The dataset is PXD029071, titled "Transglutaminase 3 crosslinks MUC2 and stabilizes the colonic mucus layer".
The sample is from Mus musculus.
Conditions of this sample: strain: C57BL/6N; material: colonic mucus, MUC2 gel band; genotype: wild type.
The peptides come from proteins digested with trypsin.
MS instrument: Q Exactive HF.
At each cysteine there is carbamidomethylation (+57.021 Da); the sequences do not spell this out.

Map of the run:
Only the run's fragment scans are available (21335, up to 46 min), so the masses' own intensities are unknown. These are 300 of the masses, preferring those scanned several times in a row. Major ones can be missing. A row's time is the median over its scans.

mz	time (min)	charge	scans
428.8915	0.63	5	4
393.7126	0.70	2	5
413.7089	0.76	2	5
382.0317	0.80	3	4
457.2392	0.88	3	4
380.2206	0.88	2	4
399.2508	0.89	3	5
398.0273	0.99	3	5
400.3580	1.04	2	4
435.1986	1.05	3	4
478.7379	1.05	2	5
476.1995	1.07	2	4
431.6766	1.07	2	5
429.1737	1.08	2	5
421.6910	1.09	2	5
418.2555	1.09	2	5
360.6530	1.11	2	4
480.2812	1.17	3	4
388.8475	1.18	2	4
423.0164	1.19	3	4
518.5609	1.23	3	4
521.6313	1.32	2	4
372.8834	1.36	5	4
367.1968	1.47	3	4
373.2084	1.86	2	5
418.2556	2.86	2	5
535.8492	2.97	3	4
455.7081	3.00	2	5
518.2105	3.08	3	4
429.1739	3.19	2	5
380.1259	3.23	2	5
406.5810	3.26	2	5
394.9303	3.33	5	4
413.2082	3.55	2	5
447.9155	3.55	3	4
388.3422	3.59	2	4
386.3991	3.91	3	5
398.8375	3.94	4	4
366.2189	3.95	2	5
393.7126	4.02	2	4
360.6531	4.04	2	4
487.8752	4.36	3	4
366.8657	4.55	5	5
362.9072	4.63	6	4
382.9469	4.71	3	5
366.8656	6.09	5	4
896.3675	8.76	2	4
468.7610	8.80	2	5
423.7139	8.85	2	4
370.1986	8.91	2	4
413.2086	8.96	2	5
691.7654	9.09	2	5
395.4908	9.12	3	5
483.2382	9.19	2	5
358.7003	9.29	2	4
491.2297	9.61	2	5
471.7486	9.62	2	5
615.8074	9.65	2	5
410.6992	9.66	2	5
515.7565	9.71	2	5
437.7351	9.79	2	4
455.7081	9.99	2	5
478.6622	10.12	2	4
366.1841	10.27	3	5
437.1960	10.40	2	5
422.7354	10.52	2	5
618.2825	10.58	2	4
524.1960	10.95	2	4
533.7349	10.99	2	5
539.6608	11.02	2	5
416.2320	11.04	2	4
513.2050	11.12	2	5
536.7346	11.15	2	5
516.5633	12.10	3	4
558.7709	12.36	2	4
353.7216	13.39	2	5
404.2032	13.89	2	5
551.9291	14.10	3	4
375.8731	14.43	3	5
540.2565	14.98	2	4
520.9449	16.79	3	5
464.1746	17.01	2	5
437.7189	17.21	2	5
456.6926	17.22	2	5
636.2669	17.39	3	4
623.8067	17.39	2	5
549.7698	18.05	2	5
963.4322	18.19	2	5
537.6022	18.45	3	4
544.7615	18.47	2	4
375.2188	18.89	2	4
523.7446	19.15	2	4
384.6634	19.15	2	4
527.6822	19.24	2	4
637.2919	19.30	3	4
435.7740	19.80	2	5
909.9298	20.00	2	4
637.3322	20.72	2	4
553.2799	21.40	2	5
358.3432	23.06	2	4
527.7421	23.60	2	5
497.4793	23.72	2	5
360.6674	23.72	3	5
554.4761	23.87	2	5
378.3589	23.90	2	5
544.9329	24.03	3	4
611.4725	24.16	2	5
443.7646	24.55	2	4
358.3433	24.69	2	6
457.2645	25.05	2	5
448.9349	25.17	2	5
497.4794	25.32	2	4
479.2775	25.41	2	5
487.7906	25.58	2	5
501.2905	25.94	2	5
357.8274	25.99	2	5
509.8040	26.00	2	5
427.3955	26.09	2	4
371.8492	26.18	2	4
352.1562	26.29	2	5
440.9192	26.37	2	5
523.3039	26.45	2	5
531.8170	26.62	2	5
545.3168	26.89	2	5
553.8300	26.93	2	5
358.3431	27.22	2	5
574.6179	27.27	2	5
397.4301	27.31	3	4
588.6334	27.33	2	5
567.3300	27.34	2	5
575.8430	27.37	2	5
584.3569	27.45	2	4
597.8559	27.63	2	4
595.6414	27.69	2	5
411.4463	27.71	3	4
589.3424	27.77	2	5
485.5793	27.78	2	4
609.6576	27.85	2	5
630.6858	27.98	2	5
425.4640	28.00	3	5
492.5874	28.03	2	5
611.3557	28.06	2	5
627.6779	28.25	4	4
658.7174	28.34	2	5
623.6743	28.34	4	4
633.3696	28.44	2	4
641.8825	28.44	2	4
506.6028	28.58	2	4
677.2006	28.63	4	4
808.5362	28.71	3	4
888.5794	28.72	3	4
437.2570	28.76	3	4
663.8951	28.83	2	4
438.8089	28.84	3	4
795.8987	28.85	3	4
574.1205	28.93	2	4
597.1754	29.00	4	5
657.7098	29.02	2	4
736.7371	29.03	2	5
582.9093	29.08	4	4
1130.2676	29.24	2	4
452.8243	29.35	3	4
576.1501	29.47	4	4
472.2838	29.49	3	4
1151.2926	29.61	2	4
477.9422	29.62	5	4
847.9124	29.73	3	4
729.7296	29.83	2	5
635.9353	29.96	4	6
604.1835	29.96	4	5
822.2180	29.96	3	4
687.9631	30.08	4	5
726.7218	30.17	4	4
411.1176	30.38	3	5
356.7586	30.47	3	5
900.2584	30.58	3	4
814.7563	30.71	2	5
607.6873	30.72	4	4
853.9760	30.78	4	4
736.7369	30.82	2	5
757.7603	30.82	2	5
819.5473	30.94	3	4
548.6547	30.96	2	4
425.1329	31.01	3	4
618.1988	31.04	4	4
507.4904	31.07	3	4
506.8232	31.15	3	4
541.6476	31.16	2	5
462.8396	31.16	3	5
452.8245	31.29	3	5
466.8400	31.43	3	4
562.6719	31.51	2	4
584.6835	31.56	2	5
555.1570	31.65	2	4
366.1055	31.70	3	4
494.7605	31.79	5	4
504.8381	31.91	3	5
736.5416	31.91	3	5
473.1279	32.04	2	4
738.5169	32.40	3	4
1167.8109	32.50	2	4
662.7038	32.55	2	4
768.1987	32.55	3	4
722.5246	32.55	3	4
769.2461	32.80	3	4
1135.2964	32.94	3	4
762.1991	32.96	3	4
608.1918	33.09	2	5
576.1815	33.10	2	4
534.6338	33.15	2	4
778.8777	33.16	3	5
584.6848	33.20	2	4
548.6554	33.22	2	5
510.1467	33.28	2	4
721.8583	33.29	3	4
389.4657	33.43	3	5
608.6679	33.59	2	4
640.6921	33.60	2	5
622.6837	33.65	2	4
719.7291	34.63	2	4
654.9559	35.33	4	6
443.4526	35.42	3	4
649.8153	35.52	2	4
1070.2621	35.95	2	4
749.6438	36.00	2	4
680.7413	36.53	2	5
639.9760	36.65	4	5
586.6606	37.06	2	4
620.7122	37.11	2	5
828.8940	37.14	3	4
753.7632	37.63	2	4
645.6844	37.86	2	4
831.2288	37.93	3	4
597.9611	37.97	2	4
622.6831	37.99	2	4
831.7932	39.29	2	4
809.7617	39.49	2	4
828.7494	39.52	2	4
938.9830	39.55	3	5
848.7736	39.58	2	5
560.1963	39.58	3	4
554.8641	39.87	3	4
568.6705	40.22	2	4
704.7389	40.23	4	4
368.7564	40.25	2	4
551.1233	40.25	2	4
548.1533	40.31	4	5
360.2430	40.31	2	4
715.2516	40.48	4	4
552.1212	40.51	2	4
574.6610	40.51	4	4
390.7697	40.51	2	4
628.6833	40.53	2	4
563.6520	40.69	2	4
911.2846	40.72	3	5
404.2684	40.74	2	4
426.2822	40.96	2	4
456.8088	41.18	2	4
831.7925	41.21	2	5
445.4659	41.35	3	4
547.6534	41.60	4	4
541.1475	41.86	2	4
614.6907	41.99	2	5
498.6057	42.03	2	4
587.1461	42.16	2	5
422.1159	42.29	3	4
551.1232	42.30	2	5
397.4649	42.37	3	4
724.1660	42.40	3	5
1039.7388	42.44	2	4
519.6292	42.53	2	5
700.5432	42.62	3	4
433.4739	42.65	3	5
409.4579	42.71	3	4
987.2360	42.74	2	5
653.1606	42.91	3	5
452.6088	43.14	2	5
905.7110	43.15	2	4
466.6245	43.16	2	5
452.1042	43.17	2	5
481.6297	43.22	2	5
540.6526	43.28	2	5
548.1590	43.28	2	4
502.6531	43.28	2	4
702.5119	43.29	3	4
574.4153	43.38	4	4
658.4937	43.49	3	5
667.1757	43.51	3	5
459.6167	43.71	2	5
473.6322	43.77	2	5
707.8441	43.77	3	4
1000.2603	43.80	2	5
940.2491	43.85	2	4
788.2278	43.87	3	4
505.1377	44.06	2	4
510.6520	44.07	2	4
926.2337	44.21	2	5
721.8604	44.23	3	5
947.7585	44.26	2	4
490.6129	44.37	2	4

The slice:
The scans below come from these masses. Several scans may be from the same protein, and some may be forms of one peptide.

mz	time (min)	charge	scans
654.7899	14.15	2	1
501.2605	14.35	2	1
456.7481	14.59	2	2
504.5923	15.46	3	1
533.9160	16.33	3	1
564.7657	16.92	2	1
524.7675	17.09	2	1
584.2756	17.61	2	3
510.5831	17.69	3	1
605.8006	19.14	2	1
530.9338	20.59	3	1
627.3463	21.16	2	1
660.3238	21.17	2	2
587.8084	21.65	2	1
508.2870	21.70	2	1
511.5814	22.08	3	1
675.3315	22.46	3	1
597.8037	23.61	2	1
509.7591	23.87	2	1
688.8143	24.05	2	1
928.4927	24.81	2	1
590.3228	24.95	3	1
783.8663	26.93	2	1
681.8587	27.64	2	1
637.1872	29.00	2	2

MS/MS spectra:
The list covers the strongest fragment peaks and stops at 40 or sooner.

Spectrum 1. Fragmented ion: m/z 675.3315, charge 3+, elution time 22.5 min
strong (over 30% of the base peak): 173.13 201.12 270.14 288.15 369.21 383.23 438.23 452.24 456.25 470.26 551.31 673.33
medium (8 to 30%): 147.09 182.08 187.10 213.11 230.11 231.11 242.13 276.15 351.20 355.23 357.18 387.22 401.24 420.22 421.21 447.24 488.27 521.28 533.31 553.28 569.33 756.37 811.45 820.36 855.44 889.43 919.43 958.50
Ions assigned:
- y5, 673.33
- b4-18, 452.24
- b4, 470.26
- y7, 919.43
- y6, 820.36
- b9^2+, 553.28
- b7, 811.45
- y3, 447.24
- y6-64, 756.37
- b8, 958.50
Top candidate: GKHFELVFM[+15.9949]VM[+15.9949]PEHYK [0.90]
From: Galectin-4 (Lgals4, Q8K419) (or a close relative)

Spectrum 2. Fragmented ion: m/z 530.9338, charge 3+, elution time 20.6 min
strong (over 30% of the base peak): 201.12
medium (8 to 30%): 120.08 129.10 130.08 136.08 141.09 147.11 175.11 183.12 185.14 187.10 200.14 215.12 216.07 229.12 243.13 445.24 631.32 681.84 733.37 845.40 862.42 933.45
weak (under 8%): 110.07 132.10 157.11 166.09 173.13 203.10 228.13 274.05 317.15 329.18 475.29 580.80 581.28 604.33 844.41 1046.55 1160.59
Ions assigned:
- a2, 201.12
- y8, 933.45
- y7, 862.42
- b2, 229.12
- y12^2+, 681.84
- y6, 733.37
- y11^2+, 631.32
- y1, 147.11
- y7-17, 845.40
- y2-18, 200.14
- y10, 1160.59
- y9, 1046.55
- y5, 604.33
- int TTN, 317.15
- int TT, 203.10
- y7-18, 844.41
- int NL, 228.13
- y10^2+, 580.80
- int TNL, 329.18
- y4, 475.29
Top candidate: DLTTNLAEEEEKAK [0.99]
From: Myosin-11 (Myh11, O08638)

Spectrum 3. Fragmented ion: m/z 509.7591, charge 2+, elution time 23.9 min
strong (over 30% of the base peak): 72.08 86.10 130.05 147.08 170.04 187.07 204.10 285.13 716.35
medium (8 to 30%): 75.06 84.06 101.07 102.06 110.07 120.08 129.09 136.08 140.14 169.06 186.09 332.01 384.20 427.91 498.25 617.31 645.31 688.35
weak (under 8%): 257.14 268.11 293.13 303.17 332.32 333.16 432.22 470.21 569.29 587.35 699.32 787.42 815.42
Ions assigned:
- y2, 204.10
- y2-17, 187.07
- y1, 147.08
- imm V, 72.08
- y1-17, 130.05
- b6, 716.35
- b2, 285.13
- imm F, 120.08
- b3, 384.20
- b5, 645.31
- imm H, 110.07
- b4, 498.25
- y2-18, 186.09
- a6, 688.35
- imm Q, 101.07
- y3, 303.17
- int VNFA, 432.22
- a7, 787.42
- int NFA, 333.16
- a2, 257.14
- b6-17, 699.32
- b7, 815.42
Top candidate: FHVNFAVGQ [0.99]
From: Galectin-4 (Lgals4, Q8K419) (or a close relative)

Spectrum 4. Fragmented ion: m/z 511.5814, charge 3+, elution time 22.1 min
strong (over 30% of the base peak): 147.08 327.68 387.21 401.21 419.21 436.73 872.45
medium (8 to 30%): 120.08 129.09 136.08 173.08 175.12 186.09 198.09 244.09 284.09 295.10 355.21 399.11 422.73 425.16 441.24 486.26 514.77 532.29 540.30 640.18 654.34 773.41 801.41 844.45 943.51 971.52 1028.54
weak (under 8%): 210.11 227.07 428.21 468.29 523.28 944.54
Ions assigned:
- b6^2+, 401.21
- b7^2+, 436.73
- b5^2+, 327.68
- b7, 872.45
- y2, 147.08
- imm F, 120.08
- b8^2+, 486.26
- y3-18, 244.09
- b8, 971.52
- b3, 441.24
- int GQ, 186.09
- a7, 844.45
- b5, 654.34
- b4, 540.30
- b9^2+, 514.77
- b6, 801.41
- b9, 1028.54
- a6, 773.41
- b7-17^2+, 428.21
- b4-17, 523.28
Top candidate: RFHVNFAVGQDDGA [0.99]
From: Galectin-4 (Lgals4, Q8K419) (or a close relative)

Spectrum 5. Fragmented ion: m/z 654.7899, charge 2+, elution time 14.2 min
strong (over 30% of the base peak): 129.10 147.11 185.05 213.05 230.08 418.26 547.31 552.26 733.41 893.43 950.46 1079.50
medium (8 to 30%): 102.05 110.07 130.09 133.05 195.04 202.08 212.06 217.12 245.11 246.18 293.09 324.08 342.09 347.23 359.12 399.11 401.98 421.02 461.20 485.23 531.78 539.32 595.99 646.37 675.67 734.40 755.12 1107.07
Ions assigned:
- b2, 230.08
- y7, 733.41
- y9, 950.46
- y5, 547.31
- y4, 418.26
- b2-17, 213.05
- y8, 893.43
- y10, 1079.50
- y1, 147.11
- y1-18, 129.10
- b3-17, 342.09
- b2-18, 212.06
- y6, 646.37
- y3, 347.23
- a2, 202.08
- y2, 246.18
- b3, 359.12
- y1-17, 130.09
- b4-17, 399.11
- imm E, 102.05
Top candidate: DNEGCSVEATVK [0.99]
From: Filamin-A (Flna, Q8BTM8)

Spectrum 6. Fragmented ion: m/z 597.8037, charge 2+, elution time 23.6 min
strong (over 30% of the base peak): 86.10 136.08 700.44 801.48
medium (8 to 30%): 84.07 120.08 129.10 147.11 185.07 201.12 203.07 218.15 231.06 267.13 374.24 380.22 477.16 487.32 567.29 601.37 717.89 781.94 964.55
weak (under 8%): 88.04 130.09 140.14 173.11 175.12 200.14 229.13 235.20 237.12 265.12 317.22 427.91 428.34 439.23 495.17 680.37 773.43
Ions assigned:
- imm Y, 136.08
- y8, 801.48
- y7, 700.44
- imm L/I, 86.10
- y1-18, 129.10
- y6, 601.37
- b2, 231.06
- y4, 374.24
- a2, 203.07
- y9, 964.55
- y5, 487.32
- b4-18, 477.16
- int YT, 265.12
- int YT-28, 237.12
- a1, 88.04
- y3, 317.22
- y1-17, 130.09
- b4, 495.17
Top candidate: DDYTVNLGGLK [0.99]
From: Glutamine--fructose-6-phosphate aminotransferase [isomerizing] 1 (Gfpt1, P47856)

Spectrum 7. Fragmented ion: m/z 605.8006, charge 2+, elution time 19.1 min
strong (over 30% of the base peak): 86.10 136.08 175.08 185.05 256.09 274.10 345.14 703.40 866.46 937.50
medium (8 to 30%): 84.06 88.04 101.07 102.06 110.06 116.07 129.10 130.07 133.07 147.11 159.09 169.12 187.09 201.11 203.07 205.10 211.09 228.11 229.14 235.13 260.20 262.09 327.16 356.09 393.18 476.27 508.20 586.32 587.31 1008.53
Ions assigned:
- b3-18, 256.09
- y7, 866.46
- y6, 703.40
- b2-18, 185.05
- b3, 274.10
- imm Y, 136.08
- y8, 937.50
- imm L/I, 86.10
- b4, 345.14
- y4, 476.27
- b2, 203.07
- y5-17, 587.31
- y1-18, 129.10
- y2, 260.20
- y9, 1008.53
- a1, 88.04
- imm Q, 101.07
- imm E, 102.06
- y5-18, 586.32
- b5, 508.20
Top candidate: DSAAYVQSELK [0.99]
From: Calcium-activated chloride channel regulator 1 (Clca1, Q9D7Z6)

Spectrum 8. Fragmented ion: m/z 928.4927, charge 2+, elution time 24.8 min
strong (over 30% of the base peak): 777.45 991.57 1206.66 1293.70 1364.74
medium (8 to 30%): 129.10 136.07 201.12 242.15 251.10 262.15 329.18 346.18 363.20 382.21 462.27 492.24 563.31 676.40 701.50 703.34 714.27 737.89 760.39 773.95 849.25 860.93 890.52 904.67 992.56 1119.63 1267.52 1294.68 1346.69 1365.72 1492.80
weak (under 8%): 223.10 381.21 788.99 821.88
Ions assigned:
- y12, 1293.70
- y13, 1364.74
- y11, 1206.66
- y9, 991.57
- y7, 777.45
- y14, 1492.80
- y10, 1119.63
- y5, 563.31
- y8, 890.52
- y3, 363.20
- b3-18, 346.18
- y6, 676.40
- int IQ, 242.15
- y14-18^2+, 737.89
- imm Y, 136.07
- y4, 462.27
- b2, 251.10
- int SIQ, 329.18
- y2, 262.15
- int SI, 201.12
- b4, 492.24
- a2, 223.10
Top candidate: YSIQASSQTLTLTVTSR [0.99]
From: Calcium-activated chloride channel regulator 1 (Clca1, Q9D7Z6)

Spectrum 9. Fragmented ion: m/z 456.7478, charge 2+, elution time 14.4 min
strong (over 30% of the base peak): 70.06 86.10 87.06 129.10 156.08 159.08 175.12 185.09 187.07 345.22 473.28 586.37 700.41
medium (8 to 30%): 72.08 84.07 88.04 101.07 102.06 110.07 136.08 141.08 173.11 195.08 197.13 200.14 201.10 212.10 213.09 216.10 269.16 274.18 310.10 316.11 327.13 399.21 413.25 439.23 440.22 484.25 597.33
Ions assigned:
- imm P, 70.06
- y4, 473.28
- imm L/I, 86.10
- y5, 586.37
- y1, 175.12
- a2, 185.09
- y3, 345.22
- y6, 700.41
- imm V, 72.08
- a1, 88.04
- b3, 327.13
- int PN, 212.10
- b2, 213.09
- imm Q, 101.07
- b4, 440.22
- b2-18, 195.08
- b3-17, 310.10
- y2, 274.18
Top candidate: DPNIQAVR [0.99]
From: Keratin, type II cytoskeletal 8 (Krt8, P11679) (or a close relative)

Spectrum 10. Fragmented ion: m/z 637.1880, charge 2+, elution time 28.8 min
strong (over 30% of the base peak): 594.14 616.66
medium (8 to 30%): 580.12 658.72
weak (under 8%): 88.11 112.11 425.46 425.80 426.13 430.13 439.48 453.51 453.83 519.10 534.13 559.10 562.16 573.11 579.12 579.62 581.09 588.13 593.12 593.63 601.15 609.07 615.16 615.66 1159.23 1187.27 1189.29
Ions assigned: none
Top candidate: none found

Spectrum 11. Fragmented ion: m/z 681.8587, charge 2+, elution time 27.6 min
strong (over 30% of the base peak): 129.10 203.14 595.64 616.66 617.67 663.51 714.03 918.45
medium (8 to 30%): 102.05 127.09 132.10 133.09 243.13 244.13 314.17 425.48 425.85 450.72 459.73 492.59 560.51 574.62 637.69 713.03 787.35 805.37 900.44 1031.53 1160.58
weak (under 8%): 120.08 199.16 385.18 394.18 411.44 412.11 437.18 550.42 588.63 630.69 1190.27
Ions assigned:
- b10, 918.45
- y2, 203.14
- y1, 132.10
- b2, 244.13
- b11, 1031.53
- b9, 805.37
- imm E, 102.05
- b9-18, 787.35
- b10-18^2+, 450.72
- b10^2+, 459.73
- b10-18, 900.44
- b12, 1160.58
- y3-18, 314.17
- b9-18^2+, 394.18
Top candidate: KDGSASGTTLLEAL [0.90]
From: Elongation factor 1-alpha 1 (Eef1a1, P10126)

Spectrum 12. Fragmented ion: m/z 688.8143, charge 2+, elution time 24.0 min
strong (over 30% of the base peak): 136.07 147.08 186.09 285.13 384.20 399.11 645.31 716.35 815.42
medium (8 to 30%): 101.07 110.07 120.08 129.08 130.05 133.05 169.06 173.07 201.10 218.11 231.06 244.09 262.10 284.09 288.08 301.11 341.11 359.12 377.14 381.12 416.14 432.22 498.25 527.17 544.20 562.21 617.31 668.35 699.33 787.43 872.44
Compared with scan 4, the neutral mass is about 156.11 Da lighter. Moved by the same mass: that scan's b3 to 285.13 (b2 here), b4 to 384.20 (b3 here), b7 to 716.35 (b6 here), b8 to 815.42 (b7 here), b9 to 872.44 (b8 here).
Ions assigned:
- b6, 716.35
- b2, 285.13
- b7, 815.42
- int GQ, 186.09
- b3, 384.20
- b5, 645.31
- imm F, 120.08
- int GQDD, 416.14
- y3-18, 244.09
- b4, 498.25
- int GQD, 301.11
- y4-18, 359.12
- a7, 787.43
- int DD, 231.06
- imm Q, 101.07
- imm H, 110.07
- int DDG, 288.08
- y6, 562.21
- b6-17, 699.33
- y6-18, 544.20
- b8, 872.44
- int VNFA, 432.22
- y3, 262.10
Top candidate: FHVNFAVGQDDGA [0.99]
From: Galectin-4 (Lgals4, Q8K419) (or a close relative)

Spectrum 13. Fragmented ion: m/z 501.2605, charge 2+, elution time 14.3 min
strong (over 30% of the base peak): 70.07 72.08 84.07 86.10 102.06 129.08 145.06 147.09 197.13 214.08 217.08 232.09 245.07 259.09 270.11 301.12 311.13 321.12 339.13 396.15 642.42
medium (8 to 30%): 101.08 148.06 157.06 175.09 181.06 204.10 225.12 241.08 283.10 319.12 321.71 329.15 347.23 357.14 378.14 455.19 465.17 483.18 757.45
Ions assigned:
- a2, 217.08
- y6, 642.42
- b2, 245.07
- imm V, 72.08
- imm E, 102.06
- imm P, 70.07
- y7, 757.45
- y3, 347.23
- y6^2+, 321.71
Top candidate: DEDPVVVTK [0.40]
From: Junction plakoglobin (Jup, Q02257), if the peptide is right

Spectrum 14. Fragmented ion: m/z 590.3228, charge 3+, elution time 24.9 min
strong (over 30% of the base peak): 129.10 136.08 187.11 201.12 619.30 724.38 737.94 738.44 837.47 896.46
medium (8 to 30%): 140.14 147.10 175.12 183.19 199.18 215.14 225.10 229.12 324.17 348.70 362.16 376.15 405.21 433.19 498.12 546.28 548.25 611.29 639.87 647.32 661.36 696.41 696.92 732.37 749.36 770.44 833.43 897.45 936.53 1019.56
Ions assigned:
- y2, 187.11
- b6, 724.38
- b7, 837.47
- y6, 619.30
- y8, 833.43
- a2, 199.18
- int ASHH, 433.19
- b5, 611.29
- b9-18, 1019.56
- y3, 324.17
- y7, 732.37
- b8, 936.53
- int SHH, 362.16
- y5, 548.25
Top candidate: LLSHCLLVTLASHHPA [0.99]
From: Hemoglobin subunit alpha (Hba, P01942) (or a close relative)

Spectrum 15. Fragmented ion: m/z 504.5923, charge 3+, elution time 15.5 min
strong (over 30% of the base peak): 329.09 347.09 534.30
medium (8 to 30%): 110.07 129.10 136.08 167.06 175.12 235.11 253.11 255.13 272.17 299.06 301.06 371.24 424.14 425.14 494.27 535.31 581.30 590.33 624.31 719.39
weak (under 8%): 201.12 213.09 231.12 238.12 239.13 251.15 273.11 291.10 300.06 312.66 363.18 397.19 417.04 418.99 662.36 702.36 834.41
Ions assigned:
- y4, 534.30
- y2, 272.17
- y3, 371.24
- imm Y, 136.08
- y1, 175.12
- b5, 581.30
- y6, 719.39
- imm H, 110.07
- b4, 494.27
- y6-17, 702.36
- b4-17^2+, 239.13
- b7^2+, 397.19
- y7, 834.41
- y5, 662.36
- b3-18, 363.18
Top candidate: DKHLSPDGQYVPR [0.99]
From: Anterior gradient protein 2 homolog (Agr2, O88312)

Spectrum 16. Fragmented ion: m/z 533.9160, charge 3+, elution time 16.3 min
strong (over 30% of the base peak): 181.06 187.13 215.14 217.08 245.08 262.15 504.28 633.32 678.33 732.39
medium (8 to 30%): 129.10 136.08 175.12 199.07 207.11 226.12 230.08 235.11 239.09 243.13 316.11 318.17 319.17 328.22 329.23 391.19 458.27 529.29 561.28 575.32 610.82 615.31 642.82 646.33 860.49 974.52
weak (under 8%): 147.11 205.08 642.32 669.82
Ions assigned:
- a2, 217.08
- b2, 245.08
- int EL-28, 215.14
- y5, 633.32
- y6, 732.39
- y11^2+, 678.33
- y4, 504.28
- int EL, 243.13
- y11-64^2+, 646.33
- y9^2+, 561.28
- y10^2+, 642.82
- imm Y, 136.08
- y8, 974.52
- y10-64^2+, 610.82
- y3, 391.19
- int AY-28, 207.11
- y1, 175.12
- y9-64^2+, 529.29
- b3, 316.11
- y5-18, 615.31
- int AY, 235.11
- y11-17^2+, 669.82
Top candidate: DEAYM[+15.9949]NKVELESR [0.99]
From: Keratin, type II cytoskeletal 8 (Krt8, P11679) (or a close relative)

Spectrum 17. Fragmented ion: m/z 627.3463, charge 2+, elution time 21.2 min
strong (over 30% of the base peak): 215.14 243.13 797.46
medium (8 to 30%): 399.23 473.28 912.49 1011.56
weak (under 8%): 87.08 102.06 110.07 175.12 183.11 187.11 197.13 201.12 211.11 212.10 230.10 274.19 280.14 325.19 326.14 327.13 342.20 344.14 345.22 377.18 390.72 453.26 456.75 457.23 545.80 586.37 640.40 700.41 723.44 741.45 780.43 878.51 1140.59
Against scan 9, the neutral mass is about 341.20 Da heavier. Shared peaks include scan 9's y1, y2, y3, y4, y5 and y6.
Ions assigned:
- y7, 797.46
- b2, 243.13
- a2, 215.14
- y9, 1011.56
- y8, 912.49
- y7^2+, 399.23
- y4, 473.28
- int PN, 212.10
- y1, 175.12
- y6, 700.41
- y5, 586.37
- y3, 345.22
- b4, 457.23
- int EVD-18, 326.14
- imm E, 102.06
- b3, 342.20
- y7-17, 780.43
- y10, 1140.59
- y7-17^2+, 390.72
- int EVD, 344.14
- int PNI, 325.19
- y2, 274.19
- y8^2+, 456.75
Top candidate: LEVDPNIQAVR [0.99]
From: Keratin, type II cytoskeletal 8 (Krt8, P11679) (or a close relative)

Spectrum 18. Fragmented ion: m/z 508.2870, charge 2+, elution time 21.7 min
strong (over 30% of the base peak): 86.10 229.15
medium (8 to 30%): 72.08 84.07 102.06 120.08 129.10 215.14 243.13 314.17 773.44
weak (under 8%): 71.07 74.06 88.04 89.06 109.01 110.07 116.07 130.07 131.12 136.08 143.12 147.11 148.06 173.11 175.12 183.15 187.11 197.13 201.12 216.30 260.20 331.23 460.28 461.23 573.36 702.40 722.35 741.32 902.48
Ions assigned:
- imm L/I, 86.10
- a2, 215.14
- y7, 773.44
- b2, 243.13
- y1-18, 129.10
- imm E, 102.06
- b3, 314.17
- y3, 331.23
- y5, 573.36
- y1, 147.11
- y6, 702.40
- y2, 260.20
- y4, 460.28
- y8, 902.48
Top candidate: LQ[+0.9840]AEIEALK [0.99]
From: Keratin, type II cytoskeletal 8 (Krt8, P11679) (or a close relative)

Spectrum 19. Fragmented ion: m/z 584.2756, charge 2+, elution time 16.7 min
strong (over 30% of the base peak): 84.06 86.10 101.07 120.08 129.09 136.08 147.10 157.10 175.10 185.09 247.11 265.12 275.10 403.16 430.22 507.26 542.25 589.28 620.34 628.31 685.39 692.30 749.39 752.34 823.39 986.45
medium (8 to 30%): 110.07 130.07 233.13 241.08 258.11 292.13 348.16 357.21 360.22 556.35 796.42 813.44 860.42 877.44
Ions assigned:
- imm L/I, 86.10
- y6, 692.30
- imm F, 120.08
- y6-64, 628.31
Top candidate: FTNIGPDTM[+15.9949]R [0.50]
From: Fibronectin (Fn1, P11276), if the peptide is right

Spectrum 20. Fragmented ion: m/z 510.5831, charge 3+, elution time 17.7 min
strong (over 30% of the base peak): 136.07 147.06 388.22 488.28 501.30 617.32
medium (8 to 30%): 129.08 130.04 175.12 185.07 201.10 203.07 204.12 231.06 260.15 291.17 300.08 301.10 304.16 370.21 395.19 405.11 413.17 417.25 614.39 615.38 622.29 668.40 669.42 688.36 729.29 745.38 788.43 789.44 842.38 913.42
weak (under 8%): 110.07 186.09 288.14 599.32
Ions assigned:
- y4, 488.28
- y5, 617.32
- imm Y, 136.07
- y7, 745.38
- y1, 175.12
- y3, 417.25
- b7, 622.29
- b9, 842.38
- y2, 304.16
- y6, 688.36
- b10, 913.42
- y5-18, 599.32
- imm H, 110.07
Top candidate: IGGHGAEYGAEALER [0.60]; or VGGHAAEYGAEALER [0.40]
More than one peptide fits the precursor and some of the fragments.
From: Hemoglobin subunit alpha (Hba, P01942) (or a close relative), if the peptide is right

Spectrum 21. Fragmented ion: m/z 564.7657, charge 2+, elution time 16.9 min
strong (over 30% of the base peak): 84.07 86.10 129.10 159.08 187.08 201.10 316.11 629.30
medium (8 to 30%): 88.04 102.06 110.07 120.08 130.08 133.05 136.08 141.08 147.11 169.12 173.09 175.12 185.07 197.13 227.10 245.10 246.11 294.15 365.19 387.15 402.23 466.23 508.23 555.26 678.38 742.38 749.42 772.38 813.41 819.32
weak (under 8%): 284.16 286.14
Ions assigned:
- a2, 159.08
- imm L/I, 86.10
- b3, 316.11
- y5, 629.30
- y4, 466.23
- imm Y, 136.08
- imm E, 102.06
- b4, 387.15
- y7, 813.41
- y6, 742.38
- y1, 147.11
- y7-64, 749.42
- y2, 294.15
- y3, 365.19
- y6-64, 678.38
- y4-64, 402.23
- int TA, 173.09
- a1, 88.04
Top candidate: DAEALYTAM[+15.9949]K [0.99]
From: Annexin A6 (Anxa6, P14824)

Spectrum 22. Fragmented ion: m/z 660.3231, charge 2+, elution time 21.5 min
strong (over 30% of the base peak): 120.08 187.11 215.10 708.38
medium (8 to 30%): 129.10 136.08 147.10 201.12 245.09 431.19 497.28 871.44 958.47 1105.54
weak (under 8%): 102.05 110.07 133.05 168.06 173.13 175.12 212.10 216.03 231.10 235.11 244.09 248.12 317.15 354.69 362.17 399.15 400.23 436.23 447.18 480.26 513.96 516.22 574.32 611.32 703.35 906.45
Ions assigned:
- y6, 708.38
- a2, 187.11
- imm F, 120.08
- b2, 215.10
- y8, 958.47
- imm Y, 136.08
- y4, 497.28
- b4-18, 431.19
- y7, 871.44
- y9, 1105.54
- int FS, 235.11
- y6^2+, 354.69
- b3, 362.17
- int PN, 212.10
- y1, 175.12
- y5, 611.32
- y4-17, 480.26
- y7^2+, 436.23
- y3, 400.23
Top candidate: DVFSYPNPPQR [0.99]
From: Mucin-4 (Muc4, Q8JZM8)

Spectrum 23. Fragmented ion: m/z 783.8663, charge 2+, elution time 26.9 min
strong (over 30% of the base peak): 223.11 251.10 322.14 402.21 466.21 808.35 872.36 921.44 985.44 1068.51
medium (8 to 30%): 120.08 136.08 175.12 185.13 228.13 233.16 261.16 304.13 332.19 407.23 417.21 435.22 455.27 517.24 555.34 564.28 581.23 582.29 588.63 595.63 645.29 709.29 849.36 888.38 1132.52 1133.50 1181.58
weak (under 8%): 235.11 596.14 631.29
Ions assigned:
- b3, 322.14
- b2, 251.10
- a2, 223.11
- y7-64, 808.35
- y7, 872.36
- y9-64, 1068.51
- y8, 985.44
- y4-64, 402.21
- y4, 466.21
- y8-64, 921.44
- y5, 581.23
- y6-64, 645.29
- y6, 709.29
- imm Y, 136.08
- imm F, 120.08
- b4, 435.22
- y5-64, 517.24
- int ALF, 332.19
- int AL, 185.13
- int LF-28, 233.16
- int LF, 261.16
- b4-18, 417.21
- b5-18, 564.28
- y1, 175.12
- a4, 407.23
- b5, 582.29
- b3-18, 304.13
- int YA, 235.11
Top candidate: SYALFLYQN[+0.9840]SGM[+15.9949]R [0.99]
From: Mucin-4 (Muc4, Q8JZM8)

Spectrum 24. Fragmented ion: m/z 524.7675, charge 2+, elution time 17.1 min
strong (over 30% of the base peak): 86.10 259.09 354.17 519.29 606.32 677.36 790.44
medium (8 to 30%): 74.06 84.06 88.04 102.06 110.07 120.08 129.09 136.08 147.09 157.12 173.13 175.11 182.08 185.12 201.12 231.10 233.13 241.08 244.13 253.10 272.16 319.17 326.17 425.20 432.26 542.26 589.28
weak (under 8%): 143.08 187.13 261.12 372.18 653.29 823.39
Ions assigned:
- imm L/I, 86.10
- y6, 606.32
- y7, 677.36
- b2, 259.09
- b3-18, 354.17
- y8, 790.44
- y5, 519.29
- a2, 231.10
- int LAS, 272.16
- y3, 319.17
- b2-18, 241.08
- y4, 432.26
- a1, 102.06
- b4-18, 425.20
- b3, 372.18
Top candidate: EELASSLSGR [0.99]
From: Myosin-11 (Myh11, O08638)

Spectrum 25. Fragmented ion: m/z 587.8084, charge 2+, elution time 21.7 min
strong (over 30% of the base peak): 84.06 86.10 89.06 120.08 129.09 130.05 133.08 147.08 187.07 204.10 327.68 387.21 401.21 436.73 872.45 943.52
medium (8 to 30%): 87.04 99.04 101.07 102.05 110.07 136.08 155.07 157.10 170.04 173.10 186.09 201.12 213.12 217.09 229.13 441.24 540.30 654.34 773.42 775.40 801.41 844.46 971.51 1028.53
Relative to scan 3, the neutral mass is about 156.10 Da heavier. Recurring here: scan 3's y2. Shifted by that mass: that scan's b2 to 441.24 (b3 here), b3 to 540.30 (b4 here), b4 to 654.34 (b5 here), b5 to 801.41 (b6 here), b6 to 872.45 (b7 here).
Ions assigned:
- b6^2+, 401.21
- b7^2+, 436.73
- b5^2+, 327.68
- y2, 204.10
- y2-17, 187.07
- a8, 943.52
- imm F, 120.08
- b7, 872.45
- b8, 971.51
- b5, 654.34
- b9, 1028.53
- b6, 801.41
- imm Q, 101.07
- imm H, 110.07
- b4, 540.30
- b3, 441.24
- y2-18, 186.09
Top candidate: RFHVNFAVGQ [0.99]
From: Galectin-4 (Lgals4, Q8K419) (or a close relative)

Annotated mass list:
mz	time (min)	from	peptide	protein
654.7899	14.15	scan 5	DNEGCSVEATVK	Flna
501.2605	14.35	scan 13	DEDPVVVTK (only a guess)	Jup, if the peptide is right
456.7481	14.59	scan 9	DPNIQAVR	Krt8 (or a close relative)
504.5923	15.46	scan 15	DKHLSPDGQYVPR	Agr2
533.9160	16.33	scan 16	DEAYM[+15.9949]NKVELESR	Krt8 (or a close relative)
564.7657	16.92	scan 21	DAEALYTAM[+15.9949]K	Anxa6
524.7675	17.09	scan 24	EELASSLSGR	Myh11
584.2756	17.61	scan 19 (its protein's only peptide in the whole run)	FTNIGPDTM[+15.9949]R (only a guess)	Fn1, if the peptide is right (rests on one peptide)
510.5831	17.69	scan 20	IGGHGAEYGAEALER (uncertain)	Hba (or a close relative), if the peptide is right
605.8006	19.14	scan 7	DSAAYVQSELK	Clca1
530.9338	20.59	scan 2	DLTTNLAEEEEKAK	Myh11
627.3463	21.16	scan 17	LEVDPNIQAVR	Krt8 (or a close relative)
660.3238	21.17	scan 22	DVFSYPNPPQR	Muc4
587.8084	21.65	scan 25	RFHVNFAVGQ	Lgals4 (or a close relative)
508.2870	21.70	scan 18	LQ[+0.9840]AEIEALK	Krt8 (or a close relative)
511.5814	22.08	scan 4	RFHVNFAVGQDDGA	Lgals4 (or a close relative)
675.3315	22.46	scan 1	GKHFELVFM[+15.9949]VM[+15.9949]PEHYK	Lgals4 (or a close relative)
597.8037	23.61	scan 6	DDYTVNLGGLK	Gfpt1
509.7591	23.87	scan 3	FHVNFAVGQ	Lgals4 (or a close relative)
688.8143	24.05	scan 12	FHVNFAVGQDDGA	Lgals4 (or a close relative)
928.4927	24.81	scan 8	YSIQASSQTLTLTVTSR	Clca1
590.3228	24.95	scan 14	LLSHCLLVTLASHHPA	Hba (or a close relative)
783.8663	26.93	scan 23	SYALFLYQN[+0.9840]SGM[+15.9949]R	Muc4
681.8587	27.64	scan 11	KDGSASGTTLLEAL	Eef1a1
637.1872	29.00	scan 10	not assigned	-

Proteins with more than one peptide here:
- Scans 1, 3, 4, 12 and 25: 5 peptides of Galectin-4 (Lgals4, Q8K419). These scans cover residues 45-58 and 98-113 of its 326 residues. Each could also come from a close relative.
- Scans 2 and 24: 2 peptides of Myosin-11 (Myh11, O08638). These scans cover residues 1010-1023 and 1715-1724 of its 1972 residues.
- Scans 7 and 8: 2 peptides of Calcium-activated chloride channel regulator 1 (Clca1, Q9D7Z6). These scans cover residues 351-361 and 567-583 of its 913 residues.
- Scans 9, 16, 17 and 18: 4 peptides of Keratin, type II cytoskeletal 8 (Krt8, P11679). These scans cover residues 84-94, 207-219 and 323-331 of its 490 residues.
- Scans 22 and 23: 2 peptides of Mucin-4 (Muc4, Q8JZM8). These scans cover residues 2435-2445 and 2542-2554 of its 3470 residues.